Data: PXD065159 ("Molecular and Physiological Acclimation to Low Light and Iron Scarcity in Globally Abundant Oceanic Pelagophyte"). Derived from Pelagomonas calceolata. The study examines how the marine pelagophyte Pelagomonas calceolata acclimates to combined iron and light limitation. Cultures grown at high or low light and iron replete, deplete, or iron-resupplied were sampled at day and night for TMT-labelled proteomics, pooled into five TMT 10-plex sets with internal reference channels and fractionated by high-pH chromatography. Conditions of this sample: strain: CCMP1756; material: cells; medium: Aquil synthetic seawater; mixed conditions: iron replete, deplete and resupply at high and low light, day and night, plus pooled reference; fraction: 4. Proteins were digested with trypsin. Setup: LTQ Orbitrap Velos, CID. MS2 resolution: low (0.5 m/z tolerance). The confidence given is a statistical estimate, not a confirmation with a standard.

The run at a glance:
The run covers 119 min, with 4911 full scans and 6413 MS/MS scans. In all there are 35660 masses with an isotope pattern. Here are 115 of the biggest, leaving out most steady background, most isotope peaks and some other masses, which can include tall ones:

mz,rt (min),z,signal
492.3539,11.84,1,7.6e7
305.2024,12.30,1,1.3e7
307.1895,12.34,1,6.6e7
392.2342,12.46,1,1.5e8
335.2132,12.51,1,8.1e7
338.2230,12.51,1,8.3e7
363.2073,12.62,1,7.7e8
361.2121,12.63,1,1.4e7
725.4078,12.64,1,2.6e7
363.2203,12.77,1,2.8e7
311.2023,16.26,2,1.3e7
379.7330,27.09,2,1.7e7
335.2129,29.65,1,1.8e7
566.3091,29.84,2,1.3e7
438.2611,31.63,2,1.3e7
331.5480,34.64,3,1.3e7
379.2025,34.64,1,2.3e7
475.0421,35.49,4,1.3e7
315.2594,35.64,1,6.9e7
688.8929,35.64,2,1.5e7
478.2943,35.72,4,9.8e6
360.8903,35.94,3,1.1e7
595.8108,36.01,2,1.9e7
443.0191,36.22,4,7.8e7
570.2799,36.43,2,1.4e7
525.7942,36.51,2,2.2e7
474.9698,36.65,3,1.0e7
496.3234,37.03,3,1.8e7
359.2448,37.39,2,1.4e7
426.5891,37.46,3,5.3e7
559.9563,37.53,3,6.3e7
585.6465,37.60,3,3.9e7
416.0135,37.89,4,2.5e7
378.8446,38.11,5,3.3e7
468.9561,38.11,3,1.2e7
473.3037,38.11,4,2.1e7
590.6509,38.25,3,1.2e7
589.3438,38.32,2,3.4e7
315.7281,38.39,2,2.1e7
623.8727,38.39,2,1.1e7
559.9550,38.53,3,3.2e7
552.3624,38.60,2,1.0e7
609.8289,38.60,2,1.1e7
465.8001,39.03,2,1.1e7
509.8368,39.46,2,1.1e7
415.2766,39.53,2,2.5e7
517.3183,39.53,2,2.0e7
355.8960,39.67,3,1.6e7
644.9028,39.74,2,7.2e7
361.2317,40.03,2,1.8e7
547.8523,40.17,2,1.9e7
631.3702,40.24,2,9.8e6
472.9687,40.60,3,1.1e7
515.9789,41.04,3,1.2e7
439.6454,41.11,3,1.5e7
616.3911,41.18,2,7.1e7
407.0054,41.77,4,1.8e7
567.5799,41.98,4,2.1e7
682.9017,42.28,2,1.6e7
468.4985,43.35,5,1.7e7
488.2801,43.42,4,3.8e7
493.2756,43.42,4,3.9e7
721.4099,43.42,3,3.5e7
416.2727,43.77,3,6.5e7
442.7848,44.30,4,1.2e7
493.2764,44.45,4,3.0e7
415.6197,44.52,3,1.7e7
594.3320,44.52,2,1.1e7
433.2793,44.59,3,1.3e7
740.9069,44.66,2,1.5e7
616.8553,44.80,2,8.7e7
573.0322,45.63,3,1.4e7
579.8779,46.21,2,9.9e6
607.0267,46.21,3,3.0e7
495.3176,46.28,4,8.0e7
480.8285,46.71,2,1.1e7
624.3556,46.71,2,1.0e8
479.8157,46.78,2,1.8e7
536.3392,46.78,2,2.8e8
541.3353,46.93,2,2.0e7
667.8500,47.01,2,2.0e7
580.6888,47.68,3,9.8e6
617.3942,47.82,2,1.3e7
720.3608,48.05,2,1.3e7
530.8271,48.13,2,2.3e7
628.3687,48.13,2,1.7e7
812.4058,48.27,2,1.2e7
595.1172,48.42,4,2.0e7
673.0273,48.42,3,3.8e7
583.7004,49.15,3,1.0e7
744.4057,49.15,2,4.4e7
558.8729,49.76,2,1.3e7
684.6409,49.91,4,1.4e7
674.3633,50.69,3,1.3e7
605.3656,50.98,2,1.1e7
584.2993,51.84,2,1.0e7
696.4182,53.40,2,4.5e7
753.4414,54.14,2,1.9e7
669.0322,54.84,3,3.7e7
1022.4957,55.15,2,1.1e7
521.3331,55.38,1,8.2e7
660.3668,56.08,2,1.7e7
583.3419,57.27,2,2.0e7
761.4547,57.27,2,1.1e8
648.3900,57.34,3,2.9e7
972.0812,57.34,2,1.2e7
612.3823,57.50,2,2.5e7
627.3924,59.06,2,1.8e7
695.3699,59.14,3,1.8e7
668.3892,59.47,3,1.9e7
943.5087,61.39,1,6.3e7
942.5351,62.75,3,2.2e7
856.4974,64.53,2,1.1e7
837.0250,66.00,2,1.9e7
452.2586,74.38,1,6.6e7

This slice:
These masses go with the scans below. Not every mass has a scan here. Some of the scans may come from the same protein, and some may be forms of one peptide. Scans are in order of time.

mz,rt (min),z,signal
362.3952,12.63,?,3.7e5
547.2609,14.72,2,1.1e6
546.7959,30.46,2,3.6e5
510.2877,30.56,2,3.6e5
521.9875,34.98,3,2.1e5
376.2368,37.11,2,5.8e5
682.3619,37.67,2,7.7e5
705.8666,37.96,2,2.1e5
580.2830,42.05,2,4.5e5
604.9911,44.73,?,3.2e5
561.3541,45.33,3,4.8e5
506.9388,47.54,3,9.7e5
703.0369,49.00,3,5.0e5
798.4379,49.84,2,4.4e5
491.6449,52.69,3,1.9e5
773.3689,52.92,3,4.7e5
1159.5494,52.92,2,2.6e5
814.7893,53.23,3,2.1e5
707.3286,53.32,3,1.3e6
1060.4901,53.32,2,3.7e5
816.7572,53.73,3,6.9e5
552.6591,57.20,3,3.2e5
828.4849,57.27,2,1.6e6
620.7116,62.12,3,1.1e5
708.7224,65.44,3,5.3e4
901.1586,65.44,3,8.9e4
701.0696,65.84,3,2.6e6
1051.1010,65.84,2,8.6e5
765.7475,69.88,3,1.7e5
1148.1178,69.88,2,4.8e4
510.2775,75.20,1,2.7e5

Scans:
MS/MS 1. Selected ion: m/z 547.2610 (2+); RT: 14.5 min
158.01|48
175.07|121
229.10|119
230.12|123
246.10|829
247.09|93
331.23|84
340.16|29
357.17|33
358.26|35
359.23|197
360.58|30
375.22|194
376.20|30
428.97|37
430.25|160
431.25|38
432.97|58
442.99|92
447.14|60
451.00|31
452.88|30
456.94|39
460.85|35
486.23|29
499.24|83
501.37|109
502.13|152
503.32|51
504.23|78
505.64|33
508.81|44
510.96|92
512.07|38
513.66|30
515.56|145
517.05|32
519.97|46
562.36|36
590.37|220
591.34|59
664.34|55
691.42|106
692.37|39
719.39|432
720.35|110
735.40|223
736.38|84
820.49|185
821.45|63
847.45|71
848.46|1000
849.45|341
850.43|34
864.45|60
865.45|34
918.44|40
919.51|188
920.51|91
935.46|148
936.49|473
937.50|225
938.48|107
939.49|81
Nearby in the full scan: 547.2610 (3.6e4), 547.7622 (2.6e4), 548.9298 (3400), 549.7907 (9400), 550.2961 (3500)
Peaks accounted for:
y1 175.07
y2 246.10
y3 375.22
y4 504.23
y5 664.34
y6 735.40
b1 359.23
b2 430.25
b3 590.37
b4 719.39
b5 848.46
b6 919.51
y2-NH3 229.10
y3-H2O 357.17
y3-NH3 358.26
y4-H2O 486.23
a1 331.23
a3 562.36
a4 691.42
y3 isotope 376.20
b2 isotope 431.25
b3 isotope 591.34
b4 isotope 720.35
y6 isotope 736.38
b5 isotope 849.45
b6 isotope 920.51
Candidates, best first:
1. [+229.1629]-EAC[+57.0215]EEAR, fairly confident, 95%
Protein: Aminotransferase class I/classII large domain-containing protein (PECAL_4P15260, A0A8J2SWJ6)

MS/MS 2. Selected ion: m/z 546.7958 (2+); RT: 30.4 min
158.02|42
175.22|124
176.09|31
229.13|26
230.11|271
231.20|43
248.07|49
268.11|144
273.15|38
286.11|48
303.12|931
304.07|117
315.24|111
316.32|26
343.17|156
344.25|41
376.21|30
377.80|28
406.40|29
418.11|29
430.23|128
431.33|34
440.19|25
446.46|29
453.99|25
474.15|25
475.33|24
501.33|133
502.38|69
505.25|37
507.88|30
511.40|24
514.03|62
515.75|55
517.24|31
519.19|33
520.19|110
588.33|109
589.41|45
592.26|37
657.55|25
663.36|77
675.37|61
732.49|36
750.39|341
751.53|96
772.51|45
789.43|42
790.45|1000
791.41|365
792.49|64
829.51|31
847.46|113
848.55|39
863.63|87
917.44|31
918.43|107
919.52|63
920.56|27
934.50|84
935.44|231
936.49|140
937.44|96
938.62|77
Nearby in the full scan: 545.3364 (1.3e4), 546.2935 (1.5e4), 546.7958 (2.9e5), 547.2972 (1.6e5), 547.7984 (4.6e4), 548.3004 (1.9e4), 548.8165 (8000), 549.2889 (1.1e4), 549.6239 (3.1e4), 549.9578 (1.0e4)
Peaks accounted for:
y1 175.22
y3 303.12
y5 505.25
y6 592.26
y7 663.36
y8 750.39
b1 343.17
b2 430.23
b3 501.33
b4 588.33
b5 675.37
b6 790.45
b7 847.46
b8 918.43
y2-NH3 229.13
y3-NH3 286.11
b6-H2O 772.51
b7-H2O 829.51
a1 315.24
b2 isotope 431.33
b4 isotope 589.41
y8 isotope 751.53
b6 isotope 791.41
b7 isotope 848.55
b8 isotope 919.52
Candidates, best first:
1. [+229.1629]-ISASSDGAR, confident, 99%
Protein: peptidylprolyl isomerase (PECAL_3P27450, A0A8J2SLN9)

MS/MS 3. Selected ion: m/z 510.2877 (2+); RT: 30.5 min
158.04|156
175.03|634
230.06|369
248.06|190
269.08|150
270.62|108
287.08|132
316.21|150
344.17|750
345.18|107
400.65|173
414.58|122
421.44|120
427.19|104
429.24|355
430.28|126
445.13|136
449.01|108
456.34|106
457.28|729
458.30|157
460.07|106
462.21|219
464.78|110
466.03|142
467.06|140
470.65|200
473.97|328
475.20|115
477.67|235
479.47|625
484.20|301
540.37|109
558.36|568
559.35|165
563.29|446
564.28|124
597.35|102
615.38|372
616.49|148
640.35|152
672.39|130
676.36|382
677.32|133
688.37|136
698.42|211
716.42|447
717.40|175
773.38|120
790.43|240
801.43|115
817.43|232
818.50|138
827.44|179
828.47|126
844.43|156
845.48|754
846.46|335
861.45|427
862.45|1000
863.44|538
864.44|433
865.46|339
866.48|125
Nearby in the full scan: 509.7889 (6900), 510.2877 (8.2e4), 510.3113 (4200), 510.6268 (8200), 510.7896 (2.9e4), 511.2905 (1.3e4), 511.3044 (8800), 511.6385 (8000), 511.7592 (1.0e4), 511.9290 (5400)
Peaks accounted for:
y1 175.03
y4 462.21
y5 563.29
y6 676.36
b1 344.17
b2 457.28
b3 558.36
b4 615.38
b5 716.42
b6 845.48
b3-H2O 540.37
b4-H2O 597.35
b5-H2O 698.42
b6-H2O 827.44
a1 316.21
a2 429.24
b2 isotope 458.30
b3 isotope 559.35
y5 isotope 564.28
b4 isotope 616.49
y6 isotope 677.32
b5 isotope 717.40
b6 isotope 846.46
Candidates, best first:
1. [+229.1629]-NITGTER, fairly confident, 95%
Protein: AAA+ ATPase domain-containing protein (PECAL_4P08600, A0A8J2WYK5)

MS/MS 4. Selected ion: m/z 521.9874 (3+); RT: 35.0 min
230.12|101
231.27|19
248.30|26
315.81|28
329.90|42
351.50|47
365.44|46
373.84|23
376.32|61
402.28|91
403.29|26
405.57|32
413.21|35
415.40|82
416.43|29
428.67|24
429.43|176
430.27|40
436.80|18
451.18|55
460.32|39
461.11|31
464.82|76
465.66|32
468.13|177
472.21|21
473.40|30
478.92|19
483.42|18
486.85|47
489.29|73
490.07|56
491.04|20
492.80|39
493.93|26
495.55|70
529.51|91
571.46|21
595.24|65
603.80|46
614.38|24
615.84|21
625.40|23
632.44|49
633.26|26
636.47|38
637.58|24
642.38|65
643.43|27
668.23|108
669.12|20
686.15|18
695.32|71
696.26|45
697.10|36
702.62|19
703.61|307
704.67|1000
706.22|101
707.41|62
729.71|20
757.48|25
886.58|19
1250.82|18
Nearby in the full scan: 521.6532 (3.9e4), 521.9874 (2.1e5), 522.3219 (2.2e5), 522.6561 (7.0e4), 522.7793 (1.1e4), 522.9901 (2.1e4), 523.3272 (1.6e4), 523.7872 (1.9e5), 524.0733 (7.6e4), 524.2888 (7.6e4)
Peaks accounted for:
y1 376.32
y3 636.47
y7++ 632.44
b2++ 329.90
b3++ 365.44
b4++ 429.43
b5++ 464.82
b6++ 529.51
y2-H2O 489.29
Candidates, best first:
1. [+229.1629]-AK[+229.1629]AQAEMK[+229.1629], fairly confident, 90%
Protein: threonine synthase (PCAL00307_LOCUS12747, A0A7S3ZXT9)

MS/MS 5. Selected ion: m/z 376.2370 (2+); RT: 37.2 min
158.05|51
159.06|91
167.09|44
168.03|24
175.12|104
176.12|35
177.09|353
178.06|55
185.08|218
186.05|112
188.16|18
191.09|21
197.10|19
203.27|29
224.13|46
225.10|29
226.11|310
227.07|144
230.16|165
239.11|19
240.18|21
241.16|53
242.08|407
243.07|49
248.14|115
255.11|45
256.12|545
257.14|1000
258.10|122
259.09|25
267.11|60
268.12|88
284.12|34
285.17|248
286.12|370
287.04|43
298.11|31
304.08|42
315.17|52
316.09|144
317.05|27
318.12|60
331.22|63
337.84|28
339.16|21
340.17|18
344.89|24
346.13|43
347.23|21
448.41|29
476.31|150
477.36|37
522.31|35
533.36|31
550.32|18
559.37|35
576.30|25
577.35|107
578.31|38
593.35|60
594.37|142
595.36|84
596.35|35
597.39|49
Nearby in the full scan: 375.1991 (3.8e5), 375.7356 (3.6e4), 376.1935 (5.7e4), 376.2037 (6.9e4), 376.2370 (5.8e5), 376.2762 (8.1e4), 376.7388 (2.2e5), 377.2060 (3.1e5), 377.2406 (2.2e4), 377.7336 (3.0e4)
Peaks accounted for: -
Candidates, best first: none found

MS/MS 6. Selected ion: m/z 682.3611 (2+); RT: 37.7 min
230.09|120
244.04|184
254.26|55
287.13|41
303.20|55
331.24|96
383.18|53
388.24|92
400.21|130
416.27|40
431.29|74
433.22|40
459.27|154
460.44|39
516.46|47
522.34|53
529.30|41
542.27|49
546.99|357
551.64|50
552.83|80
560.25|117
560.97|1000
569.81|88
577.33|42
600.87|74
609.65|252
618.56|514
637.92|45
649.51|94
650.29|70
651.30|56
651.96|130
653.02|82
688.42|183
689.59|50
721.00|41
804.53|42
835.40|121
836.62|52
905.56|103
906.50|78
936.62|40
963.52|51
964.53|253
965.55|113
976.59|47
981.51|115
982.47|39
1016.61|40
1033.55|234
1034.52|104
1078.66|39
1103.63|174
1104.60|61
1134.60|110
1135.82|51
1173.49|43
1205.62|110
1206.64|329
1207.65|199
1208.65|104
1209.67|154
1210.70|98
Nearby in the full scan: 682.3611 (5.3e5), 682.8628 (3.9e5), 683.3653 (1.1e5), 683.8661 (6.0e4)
Peaks accounted for:
y2 244.04
y3 400.21
y4 529.30
y6 804.53
y7 905.56
y8 976.59
y9 1033.55
b1 331.24
b2 388.24
b3 459.27
b4 560.25
b5 688.42
b6 835.40
b7 964.53
b8++ 560.97
y3-NH3 383.18
b4-H2O 542.27
b8-NH3 1103.63
a1 303.20
a3 431.29
b3 isotope 460.44
b5 isotope 689.59
b7 isotope 965.55
y9 isotope 1034.52
b8-NH3 isotope 1104.60
Candidates, best first:
1. [+229.1629]-TGATQFERPQ, confident, 98%
Protein: WW domain-containing protein (PCAL00307_LOCUS19148, A0A7S4ECF2)

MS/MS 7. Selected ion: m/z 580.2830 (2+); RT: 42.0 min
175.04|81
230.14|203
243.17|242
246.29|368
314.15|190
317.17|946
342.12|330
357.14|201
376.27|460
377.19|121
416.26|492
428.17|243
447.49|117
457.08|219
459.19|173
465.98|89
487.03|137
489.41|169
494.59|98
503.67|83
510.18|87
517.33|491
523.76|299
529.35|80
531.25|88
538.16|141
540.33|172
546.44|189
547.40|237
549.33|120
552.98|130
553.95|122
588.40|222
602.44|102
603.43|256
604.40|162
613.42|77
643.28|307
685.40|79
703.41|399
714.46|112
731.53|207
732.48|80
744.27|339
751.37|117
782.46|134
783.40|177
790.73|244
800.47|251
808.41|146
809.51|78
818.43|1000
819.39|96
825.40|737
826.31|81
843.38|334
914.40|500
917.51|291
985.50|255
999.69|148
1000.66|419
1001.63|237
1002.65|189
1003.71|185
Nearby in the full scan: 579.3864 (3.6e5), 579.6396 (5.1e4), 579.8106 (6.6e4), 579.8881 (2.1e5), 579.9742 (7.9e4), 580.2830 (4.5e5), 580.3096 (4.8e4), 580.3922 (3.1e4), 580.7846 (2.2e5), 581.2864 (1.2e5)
Peaks accounted for:
y1 175.04
y2 246.29
y3 317.17
y4 416.26
y5 517.33
y6 588.40
y7 703.41
y8 818.43
y9 917.51
y10++ 523.76
b2 243.17
b3 342.12
b4 457.08
b6 643.28
b7 744.27
b8 843.38
b9 914.40
b10 985.50
y7-H2O 685.40
b8-H2O 825.40
a3 314.15
y8 isotope 819.39
b8-H2O isotope 826.31
Candidates, best first:
1. [+42.0106]-AEVDDATVAAR, confident, 99%
Protein: TFIIS N-terminal domain-containing protein (PECAL_1P07190, A0A8J2WT29)

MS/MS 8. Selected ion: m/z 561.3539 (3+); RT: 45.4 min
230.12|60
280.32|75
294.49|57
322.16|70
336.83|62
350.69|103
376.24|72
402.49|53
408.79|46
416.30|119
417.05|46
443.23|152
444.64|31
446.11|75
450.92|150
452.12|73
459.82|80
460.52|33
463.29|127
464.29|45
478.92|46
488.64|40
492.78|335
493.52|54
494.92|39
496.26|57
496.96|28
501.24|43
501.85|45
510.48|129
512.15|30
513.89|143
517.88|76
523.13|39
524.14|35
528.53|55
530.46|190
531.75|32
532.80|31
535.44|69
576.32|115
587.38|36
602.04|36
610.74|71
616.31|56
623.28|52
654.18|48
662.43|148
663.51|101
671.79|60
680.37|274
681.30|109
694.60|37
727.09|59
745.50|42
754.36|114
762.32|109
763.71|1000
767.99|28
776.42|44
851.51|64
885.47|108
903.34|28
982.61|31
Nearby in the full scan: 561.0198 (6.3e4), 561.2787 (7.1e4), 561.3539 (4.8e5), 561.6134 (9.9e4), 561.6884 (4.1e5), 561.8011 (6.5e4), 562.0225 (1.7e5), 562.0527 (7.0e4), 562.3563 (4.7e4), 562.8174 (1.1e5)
Peaks accounted for:
y1 376.24
y2 463.29
y3 576.32
y6 851.51
y7 982.61
b1 587.38
b2++ 350.69
b3++ 416.30
b4++ 459.82
b5++ 510.48
b4-H2O++ 450.92
y2 isotope 464.29
Candidates, best first:
1. [+229.1629]-K[+229.1629]IMSTSLSK[+229.1629], confident, 99%
Protein: 50S ribosomal protein L24, chloroplastic (PECAL_6P09870, A0A8J2T2F1)

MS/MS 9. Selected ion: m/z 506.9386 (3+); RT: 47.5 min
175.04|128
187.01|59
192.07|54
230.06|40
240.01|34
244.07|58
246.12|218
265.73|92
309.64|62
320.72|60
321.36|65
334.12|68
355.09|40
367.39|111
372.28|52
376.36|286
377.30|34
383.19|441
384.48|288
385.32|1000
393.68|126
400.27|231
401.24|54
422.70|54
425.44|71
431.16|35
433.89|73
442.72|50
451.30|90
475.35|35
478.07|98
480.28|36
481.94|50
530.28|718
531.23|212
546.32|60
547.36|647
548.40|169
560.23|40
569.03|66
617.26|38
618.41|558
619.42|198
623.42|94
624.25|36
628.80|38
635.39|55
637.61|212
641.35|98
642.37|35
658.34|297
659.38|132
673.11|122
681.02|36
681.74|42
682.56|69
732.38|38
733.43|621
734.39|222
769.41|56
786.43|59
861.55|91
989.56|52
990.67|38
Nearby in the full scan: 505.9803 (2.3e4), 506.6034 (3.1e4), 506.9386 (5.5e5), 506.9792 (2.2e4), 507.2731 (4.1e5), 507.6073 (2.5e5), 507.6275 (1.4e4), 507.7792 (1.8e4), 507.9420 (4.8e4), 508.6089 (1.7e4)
Peaks accounted for:
y1 175.04
y2 246.12
y3 383.19
y3++ 192.07
y4 530.28
y4++ 265.73
y5 658.34
y6 786.43
y6++ 393.68
y7++ 451.30
b2 400.27
b3 547.36
b4 618.41
b5 733.43
b5++ 367.39
b6 861.55
b7 989.56
b9++ 637.61
b10++ 673.11
y5-NH3 641.35
y6-NH3 769.41
a2 372.28
b2 isotope 401.24
y4 isotope 531.23
b3 isotope 548.40
b4 isotope 619.42
y5-NH3 isotope 642.37
y5 isotope 659.38
b5 isotope 734.39
b7 isotope 990.67
Candidates, best first:
1. [+229.1629]-GLFADQQFHAR, confident, 99%
Protein: threonine synthase (PCAL00307_LOCUS12747, A0A7S3ZXT9)

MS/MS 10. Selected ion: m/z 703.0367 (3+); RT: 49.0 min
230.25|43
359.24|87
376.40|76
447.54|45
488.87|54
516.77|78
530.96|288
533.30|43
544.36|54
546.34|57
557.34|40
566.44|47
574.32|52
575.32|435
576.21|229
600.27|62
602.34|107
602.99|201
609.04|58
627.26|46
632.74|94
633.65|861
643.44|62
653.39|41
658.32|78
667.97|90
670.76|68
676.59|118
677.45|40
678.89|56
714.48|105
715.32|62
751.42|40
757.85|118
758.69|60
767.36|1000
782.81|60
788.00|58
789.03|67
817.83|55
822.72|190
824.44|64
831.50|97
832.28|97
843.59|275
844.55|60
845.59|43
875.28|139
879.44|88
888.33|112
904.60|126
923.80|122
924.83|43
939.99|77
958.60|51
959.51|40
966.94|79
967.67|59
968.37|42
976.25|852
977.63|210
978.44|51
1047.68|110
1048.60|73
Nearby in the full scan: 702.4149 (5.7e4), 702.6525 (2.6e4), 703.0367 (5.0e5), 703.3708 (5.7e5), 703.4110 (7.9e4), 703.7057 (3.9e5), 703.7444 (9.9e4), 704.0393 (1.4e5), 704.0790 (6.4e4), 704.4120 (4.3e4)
Peaks accounted for:
y5 533.30
y7 751.42
y9 879.44
y10 976.25
y10++ 488.87
y11 1047.68
y12++ 602.34
y15++ 767.36
y16++ 824.44
y17++ 875.28
b1 359.24
b3 575.32
b4 676.59
b6 904.60
b7++ 530.96
b10++ 643.44
b11++ 678.89
b12++ 714.48
b13++ 788.00
b14++ 831.50
b15++ 888.33
b16++ 923.80
y8 or b14-H2O++ 822.72
b4 isotope 677.45
y11 isotope 1048.60
Candidates, best first:
1. [+229.1629]-ETDTVERAPGAAFSLASR, confident, 99%
Protein: RRM domain-containing protein (PECAL_6P04420, A0A8J2T1L2)

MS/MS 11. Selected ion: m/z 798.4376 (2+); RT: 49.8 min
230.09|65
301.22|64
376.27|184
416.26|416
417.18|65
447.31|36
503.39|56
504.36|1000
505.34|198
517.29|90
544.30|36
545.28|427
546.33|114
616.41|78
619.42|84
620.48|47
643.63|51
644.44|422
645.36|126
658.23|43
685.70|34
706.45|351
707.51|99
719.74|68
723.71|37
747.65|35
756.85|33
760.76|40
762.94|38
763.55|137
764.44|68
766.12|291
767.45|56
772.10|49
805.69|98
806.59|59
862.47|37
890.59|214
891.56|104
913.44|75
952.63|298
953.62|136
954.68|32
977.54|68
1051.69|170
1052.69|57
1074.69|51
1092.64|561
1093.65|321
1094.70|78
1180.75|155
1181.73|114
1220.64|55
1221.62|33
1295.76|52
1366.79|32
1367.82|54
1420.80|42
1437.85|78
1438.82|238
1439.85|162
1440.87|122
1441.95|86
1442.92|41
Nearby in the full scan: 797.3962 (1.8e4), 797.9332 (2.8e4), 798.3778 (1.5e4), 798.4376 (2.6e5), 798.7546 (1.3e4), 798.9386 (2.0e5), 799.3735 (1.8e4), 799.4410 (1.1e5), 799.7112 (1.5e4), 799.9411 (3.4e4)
Peaks accounted for:
y1 376.27
y2 447.31
y3 504.36
y4 619.42
y5 706.45
y6 805.69
y7 952.63
y8 1051.69
y9 1180.75
y10 1295.76
b1 301.22
b2 416.26
b3 545.28
b4 644.44
b6 890.59
b7 977.54
b8 1092.64
b10 1220.64
b8-H2O 1074.69
a3 517.29
a4 616.41
a5 763.55
b2 isotope 417.18
y3 isotope 505.34
b3 isotope 546.33
b4 isotope 645.36
y5 isotope 707.51
y6 isotope 806.59
b6 isotope 891.56
y7 isotope 953.62
y8 isotope 1052.69
b8 isotope 1093.65
y9 isotope 1181.73
b10 isotope 1221.62
Candidates, best first:
1. [+229.1629]-ADEVFVSDGAK[+229.1629], confident, 99%
Protein: Aminotransferase class I/classII large domain-containing protein (PECAL_4P15260, A0A8J2SWJ6)

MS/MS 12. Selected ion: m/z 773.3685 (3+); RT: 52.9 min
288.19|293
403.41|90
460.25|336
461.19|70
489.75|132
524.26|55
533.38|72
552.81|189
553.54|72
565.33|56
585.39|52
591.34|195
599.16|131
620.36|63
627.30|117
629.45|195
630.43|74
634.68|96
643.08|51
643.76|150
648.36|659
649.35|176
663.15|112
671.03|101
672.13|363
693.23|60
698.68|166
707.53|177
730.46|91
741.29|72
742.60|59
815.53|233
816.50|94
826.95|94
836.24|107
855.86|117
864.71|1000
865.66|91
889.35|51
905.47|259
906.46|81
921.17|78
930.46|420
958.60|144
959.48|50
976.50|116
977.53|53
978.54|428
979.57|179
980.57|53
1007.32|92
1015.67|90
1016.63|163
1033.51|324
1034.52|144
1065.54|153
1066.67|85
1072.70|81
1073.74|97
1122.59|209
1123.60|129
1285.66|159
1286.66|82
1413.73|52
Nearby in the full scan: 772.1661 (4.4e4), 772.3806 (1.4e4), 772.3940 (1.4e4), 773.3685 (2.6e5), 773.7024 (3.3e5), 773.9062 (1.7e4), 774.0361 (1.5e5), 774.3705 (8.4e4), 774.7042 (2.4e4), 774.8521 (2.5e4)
Peaks accounted for:
y2 288.19
y3 403.41
y4 460.25
y5 591.34
y6 648.36
y8 905.47
y9 976.50
y10 1033.51
y11++ 599.16
y12++ 627.30
y13++ 671.03
b4 629.45
b6 815.53
b7 978.54
b7++ 489.75
b8 1065.54
b8++ 533.38
b9 1122.59
b10 1285.66
b10++ 643.76
b11++ 672.13
b12 1413.73
b12++ 707.53
b15++ 864.71
b17++ 958.60
b19++ 1072.70
b14-H2O++ 826.95
b16-H2O++ 921.17
a5 730.46
y4 isotope 461.19
y6 isotope 649.35
b6 isotope 816.50
y8 isotope 906.46
y9 isotope 977.53
b7 isotope 979.57
y10 isotope 1034.52
b8 isotope 1066.67
b9 isotope 1123.60
b10 isotope 1286.66
Candidates, best first:
1. [+229.1629]-LGTQEGYSGYGAEQGMGDLR, confident, 99%
Protein: Aminotransferase class I/classII large domain-containing protein (PECAL_4P15260, A0A8J2SWJ6)

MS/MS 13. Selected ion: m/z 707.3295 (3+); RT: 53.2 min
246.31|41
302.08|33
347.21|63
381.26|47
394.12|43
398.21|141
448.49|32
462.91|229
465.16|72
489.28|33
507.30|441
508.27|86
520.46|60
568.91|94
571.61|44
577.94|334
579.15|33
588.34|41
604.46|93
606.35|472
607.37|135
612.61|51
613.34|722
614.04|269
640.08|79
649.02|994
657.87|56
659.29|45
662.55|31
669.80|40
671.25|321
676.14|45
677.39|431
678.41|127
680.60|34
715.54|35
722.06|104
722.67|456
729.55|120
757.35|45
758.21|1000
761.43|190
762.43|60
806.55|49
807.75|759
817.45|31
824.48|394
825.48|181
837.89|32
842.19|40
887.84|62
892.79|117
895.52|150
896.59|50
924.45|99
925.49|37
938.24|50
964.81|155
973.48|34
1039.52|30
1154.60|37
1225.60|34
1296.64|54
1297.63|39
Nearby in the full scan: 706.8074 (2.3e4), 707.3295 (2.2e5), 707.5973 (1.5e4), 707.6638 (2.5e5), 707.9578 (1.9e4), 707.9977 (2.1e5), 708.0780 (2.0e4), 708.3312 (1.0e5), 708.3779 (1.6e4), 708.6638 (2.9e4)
Peaks accounted for:
y2 246.31
y3 347.21
y4 507.30
y5 606.35
y6 677.39
y7 824.48
y8 895.52
y8++ 448.49
y12++ 680.60
b5 761.43
b6 924.45
b6++ 462.91
b7 1039.52
b8 1154.60
b8++ 577.94
b9 1225.60
b9++ 613.34
b10 1296.64
b10++ 649.02
b11++ 722.67
b12++ 758.21
b13++ 807.75
b16++ 973.48
y4-H2O 489.28
y5-H2O 588.34
y6-H2O 659.29
b8-H2O++ 568.91
b9-H2O++ 604.46
y4 isotope 508.27
y5 isotope 607.37
y6 isotope 678.41
b5 isotope 762.43
y7 isotope 825.48
y8 isotope 896.59
b6 isotope 925.49
b10 isotope 1297.63
Candidates, best first:
1. [+229.1629]-AC[+57.0215]TQAYDDAAFAVC[+57.0215]TAR, confident, 99%
Protein: Uncharacterized protein (PECAL_2P12800, A0A8J2SJR7)

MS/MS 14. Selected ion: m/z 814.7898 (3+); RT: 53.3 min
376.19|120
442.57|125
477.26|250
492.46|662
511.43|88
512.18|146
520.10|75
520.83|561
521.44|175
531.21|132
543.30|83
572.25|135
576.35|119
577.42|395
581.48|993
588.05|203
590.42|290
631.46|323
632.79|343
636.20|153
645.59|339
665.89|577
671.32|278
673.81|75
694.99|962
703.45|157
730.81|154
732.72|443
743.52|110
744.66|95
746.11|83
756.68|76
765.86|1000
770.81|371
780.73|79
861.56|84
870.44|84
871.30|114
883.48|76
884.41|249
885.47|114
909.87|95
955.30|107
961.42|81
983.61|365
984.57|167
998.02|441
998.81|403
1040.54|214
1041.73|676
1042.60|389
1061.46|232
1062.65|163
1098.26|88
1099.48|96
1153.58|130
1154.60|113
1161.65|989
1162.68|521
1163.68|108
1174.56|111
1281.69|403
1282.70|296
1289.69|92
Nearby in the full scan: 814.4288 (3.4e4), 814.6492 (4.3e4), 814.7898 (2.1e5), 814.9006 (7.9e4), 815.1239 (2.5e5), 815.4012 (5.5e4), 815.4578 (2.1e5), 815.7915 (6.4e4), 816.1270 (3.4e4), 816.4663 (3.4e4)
Peaks accounted for:
y1 376.19
y2 477.26
y3 590.42
y4 703.45
y8 1161.65
y8++ 581.48
y9 1289.69
y9++ 645.59
y11++ 730.81
b4 543.30
b5 671.32
b7 884.41
b9 1040.54
b9++ 520.83
b10 1153.58
b10++ 577.42
b11 1281.69
b15++ 870.44
b15-H2O++ 861.56
b17++ or b8 983.61
b7 isotope 885.47
b10 isotope 1154.60
y8 isotope 1162.68
b11 isotope 1282.70
Candidates, best first:
1. [+229.1629]-ANGAQVNVGLQPSNC[+57.0215]IITK[+229.1629], confident, 99%
Protein: 50S ribosomal protein L24, chloroplastic (PECAL_6P09870, A0A8J2T2F1)

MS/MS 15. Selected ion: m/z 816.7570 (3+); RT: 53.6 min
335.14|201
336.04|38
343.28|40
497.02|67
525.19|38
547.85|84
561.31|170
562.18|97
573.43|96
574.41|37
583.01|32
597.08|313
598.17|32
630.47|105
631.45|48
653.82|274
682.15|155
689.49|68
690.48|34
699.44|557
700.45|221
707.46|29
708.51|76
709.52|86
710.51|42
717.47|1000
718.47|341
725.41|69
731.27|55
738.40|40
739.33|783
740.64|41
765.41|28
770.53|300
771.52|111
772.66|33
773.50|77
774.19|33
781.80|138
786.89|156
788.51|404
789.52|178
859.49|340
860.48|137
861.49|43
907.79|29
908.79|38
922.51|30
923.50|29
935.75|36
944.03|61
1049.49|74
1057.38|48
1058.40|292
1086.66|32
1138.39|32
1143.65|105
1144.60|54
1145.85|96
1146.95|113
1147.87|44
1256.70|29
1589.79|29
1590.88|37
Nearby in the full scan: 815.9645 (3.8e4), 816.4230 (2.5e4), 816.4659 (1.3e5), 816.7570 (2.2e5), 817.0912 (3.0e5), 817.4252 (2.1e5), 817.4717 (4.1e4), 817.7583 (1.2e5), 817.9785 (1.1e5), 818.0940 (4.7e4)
Peaks accounted for:
y2 335.14
y7 859.49
y9 1086.66
y10 1143.65
y11 1256.70
b4++ 497.02
b5++ 561.31
b6++ 597.08
b7++ 653.82
b8++ 682.15
b9++ 739.33
b10 1589.79
b10-H2O++ or b10-NH3++ 786.89
y10 isotope 1144.60
Candidates, best first:
1. [+229.1629]-MK[+229.1629]C[+57.0215]NEALGNLPQALDC[+57.0215]R, confident, 99%
Protein: Uncharacterized protein (PECAL_2P12800, A0A8J2SJR7)

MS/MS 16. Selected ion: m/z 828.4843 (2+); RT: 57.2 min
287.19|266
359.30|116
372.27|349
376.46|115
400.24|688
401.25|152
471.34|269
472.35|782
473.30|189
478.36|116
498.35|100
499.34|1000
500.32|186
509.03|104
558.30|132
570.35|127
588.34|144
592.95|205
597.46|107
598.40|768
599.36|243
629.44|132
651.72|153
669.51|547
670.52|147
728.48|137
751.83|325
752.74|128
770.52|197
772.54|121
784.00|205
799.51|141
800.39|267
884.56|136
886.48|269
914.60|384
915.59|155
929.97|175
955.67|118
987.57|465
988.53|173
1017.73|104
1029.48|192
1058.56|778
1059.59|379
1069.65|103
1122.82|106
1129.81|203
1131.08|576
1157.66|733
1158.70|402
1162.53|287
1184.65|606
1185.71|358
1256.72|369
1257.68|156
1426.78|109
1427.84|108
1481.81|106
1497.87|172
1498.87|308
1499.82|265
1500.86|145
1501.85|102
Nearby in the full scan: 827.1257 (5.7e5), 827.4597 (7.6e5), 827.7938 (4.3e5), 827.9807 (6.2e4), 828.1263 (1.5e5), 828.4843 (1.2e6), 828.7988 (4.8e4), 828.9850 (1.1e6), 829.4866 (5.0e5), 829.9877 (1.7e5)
Peaks accounted for:
y3 359.30
y4 472.35
y7 772.54
y8 886.48
y9 987.57
y10 1058.56
y11 1157.66
y12 1256.72
b1 287.19
b2 400.24
b3 499.34
b4 598.40
b5 669.51
b6 770.52
b7 884.56
b8 955.67
b9 1069.65
b10 1184.65
b13 1481.81
a2 372.27
a3 471.34
b2 isotope 401.25
y4 isotope 473.30
b3 isotope 500.32
b4 isotope 599.36
b5 isotope 670.52
y9 isotope 988.53
y10 isotope 1059.59
y11 isotope 1158.70
b10 isotope 1185.71
y12 isotope 1257.68
Candidates, best first:
1. [+229.1629]-GLVVATNANDILAR, confident, 99%
Protein: threonine synthase (PCAL00307_LOCUS12747, A0A7S3ZXT9)

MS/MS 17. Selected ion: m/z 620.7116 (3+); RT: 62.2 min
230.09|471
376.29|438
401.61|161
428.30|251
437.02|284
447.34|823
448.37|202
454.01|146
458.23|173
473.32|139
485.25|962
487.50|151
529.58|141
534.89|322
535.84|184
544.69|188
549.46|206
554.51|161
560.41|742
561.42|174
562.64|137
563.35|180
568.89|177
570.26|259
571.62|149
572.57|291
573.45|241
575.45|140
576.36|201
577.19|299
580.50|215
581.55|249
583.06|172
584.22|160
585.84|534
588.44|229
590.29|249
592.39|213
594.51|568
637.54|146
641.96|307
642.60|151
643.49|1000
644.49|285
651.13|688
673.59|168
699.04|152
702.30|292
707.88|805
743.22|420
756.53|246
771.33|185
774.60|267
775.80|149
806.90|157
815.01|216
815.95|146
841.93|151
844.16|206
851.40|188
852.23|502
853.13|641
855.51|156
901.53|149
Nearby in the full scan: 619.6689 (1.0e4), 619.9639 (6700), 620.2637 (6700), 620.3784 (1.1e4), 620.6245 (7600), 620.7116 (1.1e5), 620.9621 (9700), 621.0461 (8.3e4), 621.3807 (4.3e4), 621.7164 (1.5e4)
Peaks accounted for:
y1 376.29
y2 447.34
y3 560.41
y4 673.59
y5 774.60
b2 458.23
b8++ 594.51
b9++ 651.13
b10++ 707.88
b11++ 743.22
y5-H2O 756.53
b7-H2O++ 534.89
b9-H2O++ 641.96
y2 isotope 448.37
y3 isotope 561.42
Candidates, best first:
1. [+229.1629]-IDREELTTLLAK[+229.1629], confident, 99%
Protein: COP9 signalosome complex subunit 4 (PECAL_4P10270, A0A8J2SNR5)

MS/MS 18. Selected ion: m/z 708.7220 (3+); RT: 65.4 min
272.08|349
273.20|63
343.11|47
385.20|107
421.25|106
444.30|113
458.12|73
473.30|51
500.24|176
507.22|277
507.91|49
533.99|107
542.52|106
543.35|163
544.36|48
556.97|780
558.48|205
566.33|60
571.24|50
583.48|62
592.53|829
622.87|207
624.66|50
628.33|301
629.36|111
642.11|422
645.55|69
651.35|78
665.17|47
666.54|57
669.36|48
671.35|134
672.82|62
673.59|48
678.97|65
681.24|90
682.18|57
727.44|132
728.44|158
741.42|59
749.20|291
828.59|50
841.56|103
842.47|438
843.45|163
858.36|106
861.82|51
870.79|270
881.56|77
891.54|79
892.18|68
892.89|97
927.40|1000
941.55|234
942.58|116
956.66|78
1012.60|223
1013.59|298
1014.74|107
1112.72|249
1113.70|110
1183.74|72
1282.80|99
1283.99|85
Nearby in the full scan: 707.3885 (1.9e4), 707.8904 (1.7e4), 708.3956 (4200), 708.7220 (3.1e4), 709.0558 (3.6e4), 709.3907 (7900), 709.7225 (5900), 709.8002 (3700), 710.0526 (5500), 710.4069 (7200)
Peaks accounted for:
y2 272.08
y3 385.20
y4 500.24
y5 628.33
y6 727.44
y7 842.47
y8 941.55
y9 1012.60
b3 542.52
b4 671.35
b5 728.44
b6 841.56
b7 956.66
b8 1013.59
b9 1112.72
b9++ 556.97
b10 1183.74
b10++ 592.53
b11 1282.80
b11++ 642.11
b13++ 749.20
b15++ 870.79
b16++ 927.40
b10-H2O++ 583.48
y9++ or b8++ 507.22
y5 isotope 629.36
y7 isotope 843.45
y8 isotope 942.58
b8 isotope 1014.74
b9 isotope 1113.70
b11 isotope 1283.99
Candidates, best first:
1. [+229.1629]-AQLEGLDGVAVDVQDLPR, confident, 99%
Protein: RNA helicase (PECAL_1P18390, A0A8J2SD65)

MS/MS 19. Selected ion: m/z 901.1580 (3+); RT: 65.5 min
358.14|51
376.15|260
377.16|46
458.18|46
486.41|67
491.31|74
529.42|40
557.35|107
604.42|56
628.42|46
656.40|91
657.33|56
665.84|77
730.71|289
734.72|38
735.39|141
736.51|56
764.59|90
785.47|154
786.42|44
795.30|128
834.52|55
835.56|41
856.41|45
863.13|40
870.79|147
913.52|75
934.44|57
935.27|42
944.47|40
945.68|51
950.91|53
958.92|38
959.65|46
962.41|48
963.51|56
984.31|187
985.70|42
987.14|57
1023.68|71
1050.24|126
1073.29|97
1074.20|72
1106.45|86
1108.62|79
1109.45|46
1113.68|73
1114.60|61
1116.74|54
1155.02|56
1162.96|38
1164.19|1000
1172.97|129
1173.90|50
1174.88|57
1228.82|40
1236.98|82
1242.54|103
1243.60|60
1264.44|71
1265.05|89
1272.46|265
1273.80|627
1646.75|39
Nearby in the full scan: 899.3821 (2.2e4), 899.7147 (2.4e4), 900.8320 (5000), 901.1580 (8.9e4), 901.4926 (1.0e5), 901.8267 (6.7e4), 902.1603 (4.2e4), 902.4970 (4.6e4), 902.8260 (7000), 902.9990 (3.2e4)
Peaks accounted for:
y1 376.15
y2 491.31
y3 604.42
y4 735.39
y5 834.52
y9++ 665.84
y10++ 730.71
y11++ 795.30
y15++ 1023.68
y16++ 1073.29
y17++ 1108.62
y18++ 1172.97
b1 358.14
b2 486.41
b3 557.35
b4 656.40
b5 785.47
b6 913.52
b8 1113.68
b9 1242.54
b11++ 764.59
b13++ 870.79
b14++ 934.44
b15++ 984.31
b17++ 1106.45
y6-H2O 944.47
a3 529.42
a4 628.42
y1 isotope 377.16
y4 isotope 736.51
b5 isotope 786.42
b8 isotope 1114.60
b9 isotope 1243.60
Candidates, best first:
1. [+229.1629]-QQAVEQAEEERLVQVMIDK[+229.1629], confident, 99%
Protein: Meiosis-specific nuclear structural protein 1 (PECAL_5P12100, A0A8J2SUI9)

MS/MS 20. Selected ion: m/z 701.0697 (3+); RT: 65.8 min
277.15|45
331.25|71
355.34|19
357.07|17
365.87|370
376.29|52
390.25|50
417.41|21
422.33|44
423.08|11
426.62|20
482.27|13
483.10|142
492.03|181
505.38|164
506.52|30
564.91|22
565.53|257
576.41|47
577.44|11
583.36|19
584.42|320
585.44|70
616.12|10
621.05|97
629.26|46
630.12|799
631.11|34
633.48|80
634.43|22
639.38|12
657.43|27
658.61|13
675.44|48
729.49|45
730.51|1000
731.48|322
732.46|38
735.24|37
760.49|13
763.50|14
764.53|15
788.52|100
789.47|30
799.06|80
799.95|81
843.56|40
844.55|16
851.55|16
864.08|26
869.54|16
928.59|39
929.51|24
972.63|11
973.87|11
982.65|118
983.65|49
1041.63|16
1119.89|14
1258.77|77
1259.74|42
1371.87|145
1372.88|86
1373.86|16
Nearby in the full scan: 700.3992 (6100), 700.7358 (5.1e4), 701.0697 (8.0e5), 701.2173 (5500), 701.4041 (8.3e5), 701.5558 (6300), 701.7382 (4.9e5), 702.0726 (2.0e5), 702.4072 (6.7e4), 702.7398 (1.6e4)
Peaks accounted for:
y1 376.29
y2 505.38
y3 576.41
y4 633.48
y5 730.51
y5++ 365.87
y6 843.56
y6++ 422.33
y7 972.63
b1 331.25
b4 584.42
b7 869.54
b8 982.65
b8++ 492.03
b9++ 565.53
b10 1258.77
b10++ 630.12
b11 1371.87
b12++ 735.24
b14++ 799.06
y13-H2O++ 799.95
b8-H2O++ 483.10
b10-H2O++ 621.05
y2 isotope 506.52
y3 isotope 577.44
b4 isotope 585.44
y4 isotope 634.43
y5 isotope 731.48
y6 isotope 844.55
b8 isotope 983.65
b10 isotope 1259.74
b11 isotope 1372.88
Candidates, best first:
1. [+229.1629]-TPGVPTSIFEIPGAEK[+229.1629], confident, 99%
Protein: Aminotransferase class I/classII large domain-containing protein (PECAL_4P15260, A0A8J2SWJ6)

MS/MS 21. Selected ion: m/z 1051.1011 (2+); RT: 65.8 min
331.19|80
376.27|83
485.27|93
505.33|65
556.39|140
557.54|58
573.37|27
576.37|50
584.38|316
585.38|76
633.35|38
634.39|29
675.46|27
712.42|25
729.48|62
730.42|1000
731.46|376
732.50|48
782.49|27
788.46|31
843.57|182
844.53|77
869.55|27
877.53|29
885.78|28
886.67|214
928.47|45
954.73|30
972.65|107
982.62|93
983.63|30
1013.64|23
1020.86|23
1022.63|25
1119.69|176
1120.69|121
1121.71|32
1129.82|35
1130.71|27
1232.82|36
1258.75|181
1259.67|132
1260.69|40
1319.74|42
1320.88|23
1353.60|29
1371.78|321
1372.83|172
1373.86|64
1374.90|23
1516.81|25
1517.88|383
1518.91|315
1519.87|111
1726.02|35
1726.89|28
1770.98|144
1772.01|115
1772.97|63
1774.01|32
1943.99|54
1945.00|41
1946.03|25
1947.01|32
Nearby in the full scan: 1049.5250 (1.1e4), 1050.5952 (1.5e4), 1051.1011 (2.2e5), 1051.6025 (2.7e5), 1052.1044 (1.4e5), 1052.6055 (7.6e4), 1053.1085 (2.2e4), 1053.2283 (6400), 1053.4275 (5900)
Same neutral mass as scan 20, in a different charge state and at about the same time. Shared peaks include that scan's b11, y1, y2, y3, y4, y5, y6 and y7.
Peaks accounted for:
y1 376.27
y2 505.33
y3 576.37
y4 633.35
y5 730.42
y6 843.57
y7 972.65
y8 1119.69
y9 1232.82
y10 1319.74
y12 1517.88
y15 1770.98
b1 331.19
b3 485.27
b4 584.38
b6 782.49
b7 869.55
b8 982.62
b10 1258.75
b11 1371.78
b15 1726.02
y5-H2O 712.42
a4 556.39
b4 isotope 585.38
y5 isotope 731.46
y6 isotope 844.53
b8 isotope 983.63
y8 isotope 1120.69
b10 isotope 1259.67
y10 isotope 1320.88
b11 isotope 1372.83
y12 isotope 1518.91
b15 isotope 1726.89
y15 isotope 1772.01
Candidates, best first:
1. [+229.1629]-TPGVPTSIFEIPGAEK[+229.1629], confident, 99%
Protein: Aminotransferase class I/classII large domain-containing protein (PECAL_4P15260, A0A8J2SWJ6)

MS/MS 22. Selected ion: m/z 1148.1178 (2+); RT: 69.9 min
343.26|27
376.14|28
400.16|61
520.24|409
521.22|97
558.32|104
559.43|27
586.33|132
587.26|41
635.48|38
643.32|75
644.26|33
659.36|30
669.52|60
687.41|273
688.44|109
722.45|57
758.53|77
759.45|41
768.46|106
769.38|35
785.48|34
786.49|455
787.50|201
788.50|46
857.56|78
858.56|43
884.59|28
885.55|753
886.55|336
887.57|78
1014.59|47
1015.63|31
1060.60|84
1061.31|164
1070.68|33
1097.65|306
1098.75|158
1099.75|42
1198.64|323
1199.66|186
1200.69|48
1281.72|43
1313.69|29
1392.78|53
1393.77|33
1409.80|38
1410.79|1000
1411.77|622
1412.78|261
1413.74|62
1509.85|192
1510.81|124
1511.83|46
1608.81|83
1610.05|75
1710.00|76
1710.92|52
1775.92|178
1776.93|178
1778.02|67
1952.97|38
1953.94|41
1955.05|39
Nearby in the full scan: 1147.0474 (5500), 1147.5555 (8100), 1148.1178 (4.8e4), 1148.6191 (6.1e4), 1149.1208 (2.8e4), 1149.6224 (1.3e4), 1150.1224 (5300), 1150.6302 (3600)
Peaks accounted for:
y1 376.14
y3 520.24
y4 635.48
y5 722.45
y7 1014.59
y9 1198.64
y10 1313.69
y12 1509.85
y13 1608.81
y14 1710.00
y16 1952.97
b1 343.26
b2 400.16
b3 586.33
b4 687.41
b5 786.49
b8 1097.65
b10 1281.72
b14 1775.92
b4-H2O 669.52
b5-H2O 768.46
a3 558.32
a4 659.36
a5 758.53
a6 857.56
b6 or y6 885.55
y11 or b11 1410.79
y3 isotope 521.22
b3 isotope 587.26
b4 isotope 688.44
b5-H2O isotope 769.38
b5 isotope 787.50
y7 isotope 1015.63
b8 isotope 1098.75
y9 isotope 1199.66
y12 isotope 1510.81
y14 isotope 1710.92
b14 isotope 1776.93
y16 isotope 1953.94
Candidates, best first:
1. [+229.1629]-LGWTVVPDALEYSDGSK[+229.1629], confident, 99%
Protein: Aminotransferase class I/classII large domain-containing protein (PECAL_4P15260, A0A8J2SWJ6)

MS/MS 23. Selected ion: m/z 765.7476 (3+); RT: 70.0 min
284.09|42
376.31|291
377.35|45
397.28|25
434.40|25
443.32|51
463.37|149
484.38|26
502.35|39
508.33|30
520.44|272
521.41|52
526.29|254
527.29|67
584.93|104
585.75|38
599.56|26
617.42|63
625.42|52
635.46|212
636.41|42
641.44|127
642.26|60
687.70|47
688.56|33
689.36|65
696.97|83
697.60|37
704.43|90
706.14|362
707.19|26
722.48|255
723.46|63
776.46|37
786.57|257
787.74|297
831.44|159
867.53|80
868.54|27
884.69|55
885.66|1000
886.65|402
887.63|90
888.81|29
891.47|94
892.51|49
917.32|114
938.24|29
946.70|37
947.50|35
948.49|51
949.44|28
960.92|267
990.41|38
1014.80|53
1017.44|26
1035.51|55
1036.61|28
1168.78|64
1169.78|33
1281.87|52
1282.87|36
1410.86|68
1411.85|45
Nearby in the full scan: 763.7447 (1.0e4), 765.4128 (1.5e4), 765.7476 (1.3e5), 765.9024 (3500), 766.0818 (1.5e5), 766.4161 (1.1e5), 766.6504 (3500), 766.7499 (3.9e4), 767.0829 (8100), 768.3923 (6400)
The same neutral mass as scan 22, at another charge and at about the same time. Shared peaks include that scan's b5, b10, y1, y3, y4 and y5.
Peaks accounted for:
y1 376.31
y2 463.37
y3 520.44
y4 635.46
y5 722.48
y15++ 948.49
b5 786.57
b6 885.66
b9 1168.78
b9++ 584.93
b10 1281.87
b10++ 641.44
b12++ 787.74
b13++ 831.44
b15++ 917.32
b16++ 960.92
y3-H2O 502.35
y4-H2O 617.42
y5-H2O 704.43
b11-H2O++ or y11-H2O++ 696.97
y11++ or b11++ 706.14
y6-H2O or b6-H2O 867.53
y1 isotope 377.35
y3 isotope 521.41
y4 isotope 636.41
y5 isotope 723.46
b6 isotope 886.65
b9 isotope 1169.78
b10 isotope 1282.87
Candidates, best first:
1. [+229.1629]-LGWTVVPDALEYSDGSK[+229.1629], confident, 99%
Protein: Aminotransferase class I/classII large domain-containing protein (PECAL_4P15260, A0A8J2SWJ6)

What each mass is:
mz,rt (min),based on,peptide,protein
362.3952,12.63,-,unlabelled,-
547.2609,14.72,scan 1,[+229.1629]-EAC[+57.0215]EEAR,Aminotransferase class I/classII large domain-containing protein (A0A8J2SWJ6)
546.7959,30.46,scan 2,[+229.1629]-ISASSDGAR,peptidylprolyl isomerase (A0A8J2SLN9)
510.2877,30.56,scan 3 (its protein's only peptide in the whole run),[+229.1629]-NITGTER,AAA+ ATPase domain-containing protein (A0A8J2WYK5) (rests on one peptide)
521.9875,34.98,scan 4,[+229.1629]-AK[+229.1629]AQAEMK[+229.1629],threonine synthase (A0A7S3ZXT9)
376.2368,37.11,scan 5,unlabelled,-
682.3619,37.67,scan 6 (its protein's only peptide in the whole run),[+229.1629]-TGATQFERPQ,WW domain-containing protein (A0A7S4ECF2) (rests on one peptide)
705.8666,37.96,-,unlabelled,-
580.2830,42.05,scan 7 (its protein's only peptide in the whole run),[+42.0106]-AEVDDATVAAR,TFIIS N-terminal domain-containing protein (A0A8J2WT29) (rests on one peptide)
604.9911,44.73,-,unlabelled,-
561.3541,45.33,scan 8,[+229.1629]-K[+229.1629]IMSTSLSK[+229.1629],"50S ribosomal protein L24, chloroplastic (A0A8J2T2F1)"
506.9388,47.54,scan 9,[+229.1629]-GLFADQQFHAR,threonine synthase (A0A7S3ZXT9)
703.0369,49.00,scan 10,[+229.1629]-ETDTVERAPGAAFSLASR,RRM domain-containing protein (A0A8J2T1L2)
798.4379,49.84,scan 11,[+229.1629]-ADEVFVSDGAK[+229.1629],Aminotransferase class I/classII large domain-containing protein (A0A8J2SWJ6)
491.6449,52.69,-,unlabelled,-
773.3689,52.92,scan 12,[+229.1629]-LGTQEGYSGYGAEQGMGDLR,Aminotransferase class I/classII large domain-containing protein (A0A8J2SWJ6)
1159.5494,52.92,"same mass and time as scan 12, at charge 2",[+229.1629]-LGTQEGYSGYGAEQGMGDLR,Aminotransferase class I/classII large domain-containing protein (A0A8J2SWJ6)
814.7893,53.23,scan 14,[+229.1629]-ANGAQVNVGLQPSNC[+57.0215]IITK[+229.1629],"50S ribosomal protein L24, chloroplastic (A0A8J2T2F1)"
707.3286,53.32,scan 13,[+229.1629]-AC[+57.0215]TQAYDDAAFAVC[+57.0215]TAR,Uncharacterized protein (A0A8J2SJR7)
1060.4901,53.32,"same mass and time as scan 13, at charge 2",[+229.1629]-AC[+57.0215]TQAYDDAAFAVC[+57.0215]TAR,Uncharacterized protein (A0A8J2SJR7)
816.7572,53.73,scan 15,[+229.1629]-MK[+229.1629]C[+57.0215]NEALGNLPQALDC[+57.0215]R,Uncharacterized protein (A0A8J2SJR7)
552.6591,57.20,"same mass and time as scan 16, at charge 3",[+229.1629]-GLVVATNANDILAR,threonine synthase (A0A7S3ZXT9)
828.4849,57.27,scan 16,[+229.1629]-GLVVATNANDILAR,threonine synthase (A0A7S3ZXT9)
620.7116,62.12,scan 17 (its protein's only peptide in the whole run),[+229.1629]-IDREELTTLLAK[+229.1629],COP9 signalosome complex subunit 4 (A0A8J2SNR5) (rests on one peptide)
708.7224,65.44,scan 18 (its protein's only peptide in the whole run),[+229.1629]-AQLEGLDGVAVDVQDLPR,RNA helicase (A0A8J2SD65) (rests on one peptide)
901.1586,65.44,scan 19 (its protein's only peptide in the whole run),[+229.1629]-QQAVEQAEEERLVQVMIDK[+229.1629],Meiosis-specific nuclear structural protein 1 (A0A8J2SUI9) (rests on one peptide)
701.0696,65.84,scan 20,[+229.1629]-TPGVPTSIFEIPGAEK[+229.1629],Aminotransferase class I/classII large domain-containing protein (A0A8J2SWJ6)
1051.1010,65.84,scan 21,[+229.1629]-TPGVPTSIFEIPGAEK[+229.1629],Aminotransferase class I/classII large domain-containing protein (A0A8J2SWJ6)
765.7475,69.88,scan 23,[+229.1629]-LGWTVVPDALEYSDGSK[+229.1629],Aminotransferase class I/classII large domain-containing protein (A0A8J2SWJ6)
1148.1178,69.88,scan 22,[+229.1629]-LGWTVVPDALEYSDGSK[+229.1629],Aminotransferase class I/classII large domain-containing protein (A0A8J2SWJ6)
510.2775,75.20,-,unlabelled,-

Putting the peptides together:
- Scans 1, 11, 12, 20, 21, 22 and 23: 5 peptides of Aminotransferase class I/classII large domain-containing protein (PECAL_4P15260, A0A8J2SWJ6). These scans cover residues 79-98, 113-123, 239-254, 273-289 and 406-412 of its 424 residues.
- Scans 4, 9 and 16: 3 peptides of threonine synthase (PCAL00307_LOCUS12747, A0A7S3ZXT9). These scans cover residues 208-218, 277-290 and 355-362 of its 482 residues.
- Scans 8 and 14: 2 peptides of 50S ribosomal protein L24, chloroplastic (PECAL_6P09870, A0A8J2T2F1). These scans cover residues 26-34 and 87-105 of its 136 residues.
- Scans 13 and 15: 2 peptides of Uncharacterized protein (PECAL_2P12800, A0A8J2SJR7). These scans cover residues 58-74 and 88-104 of its 249 residues.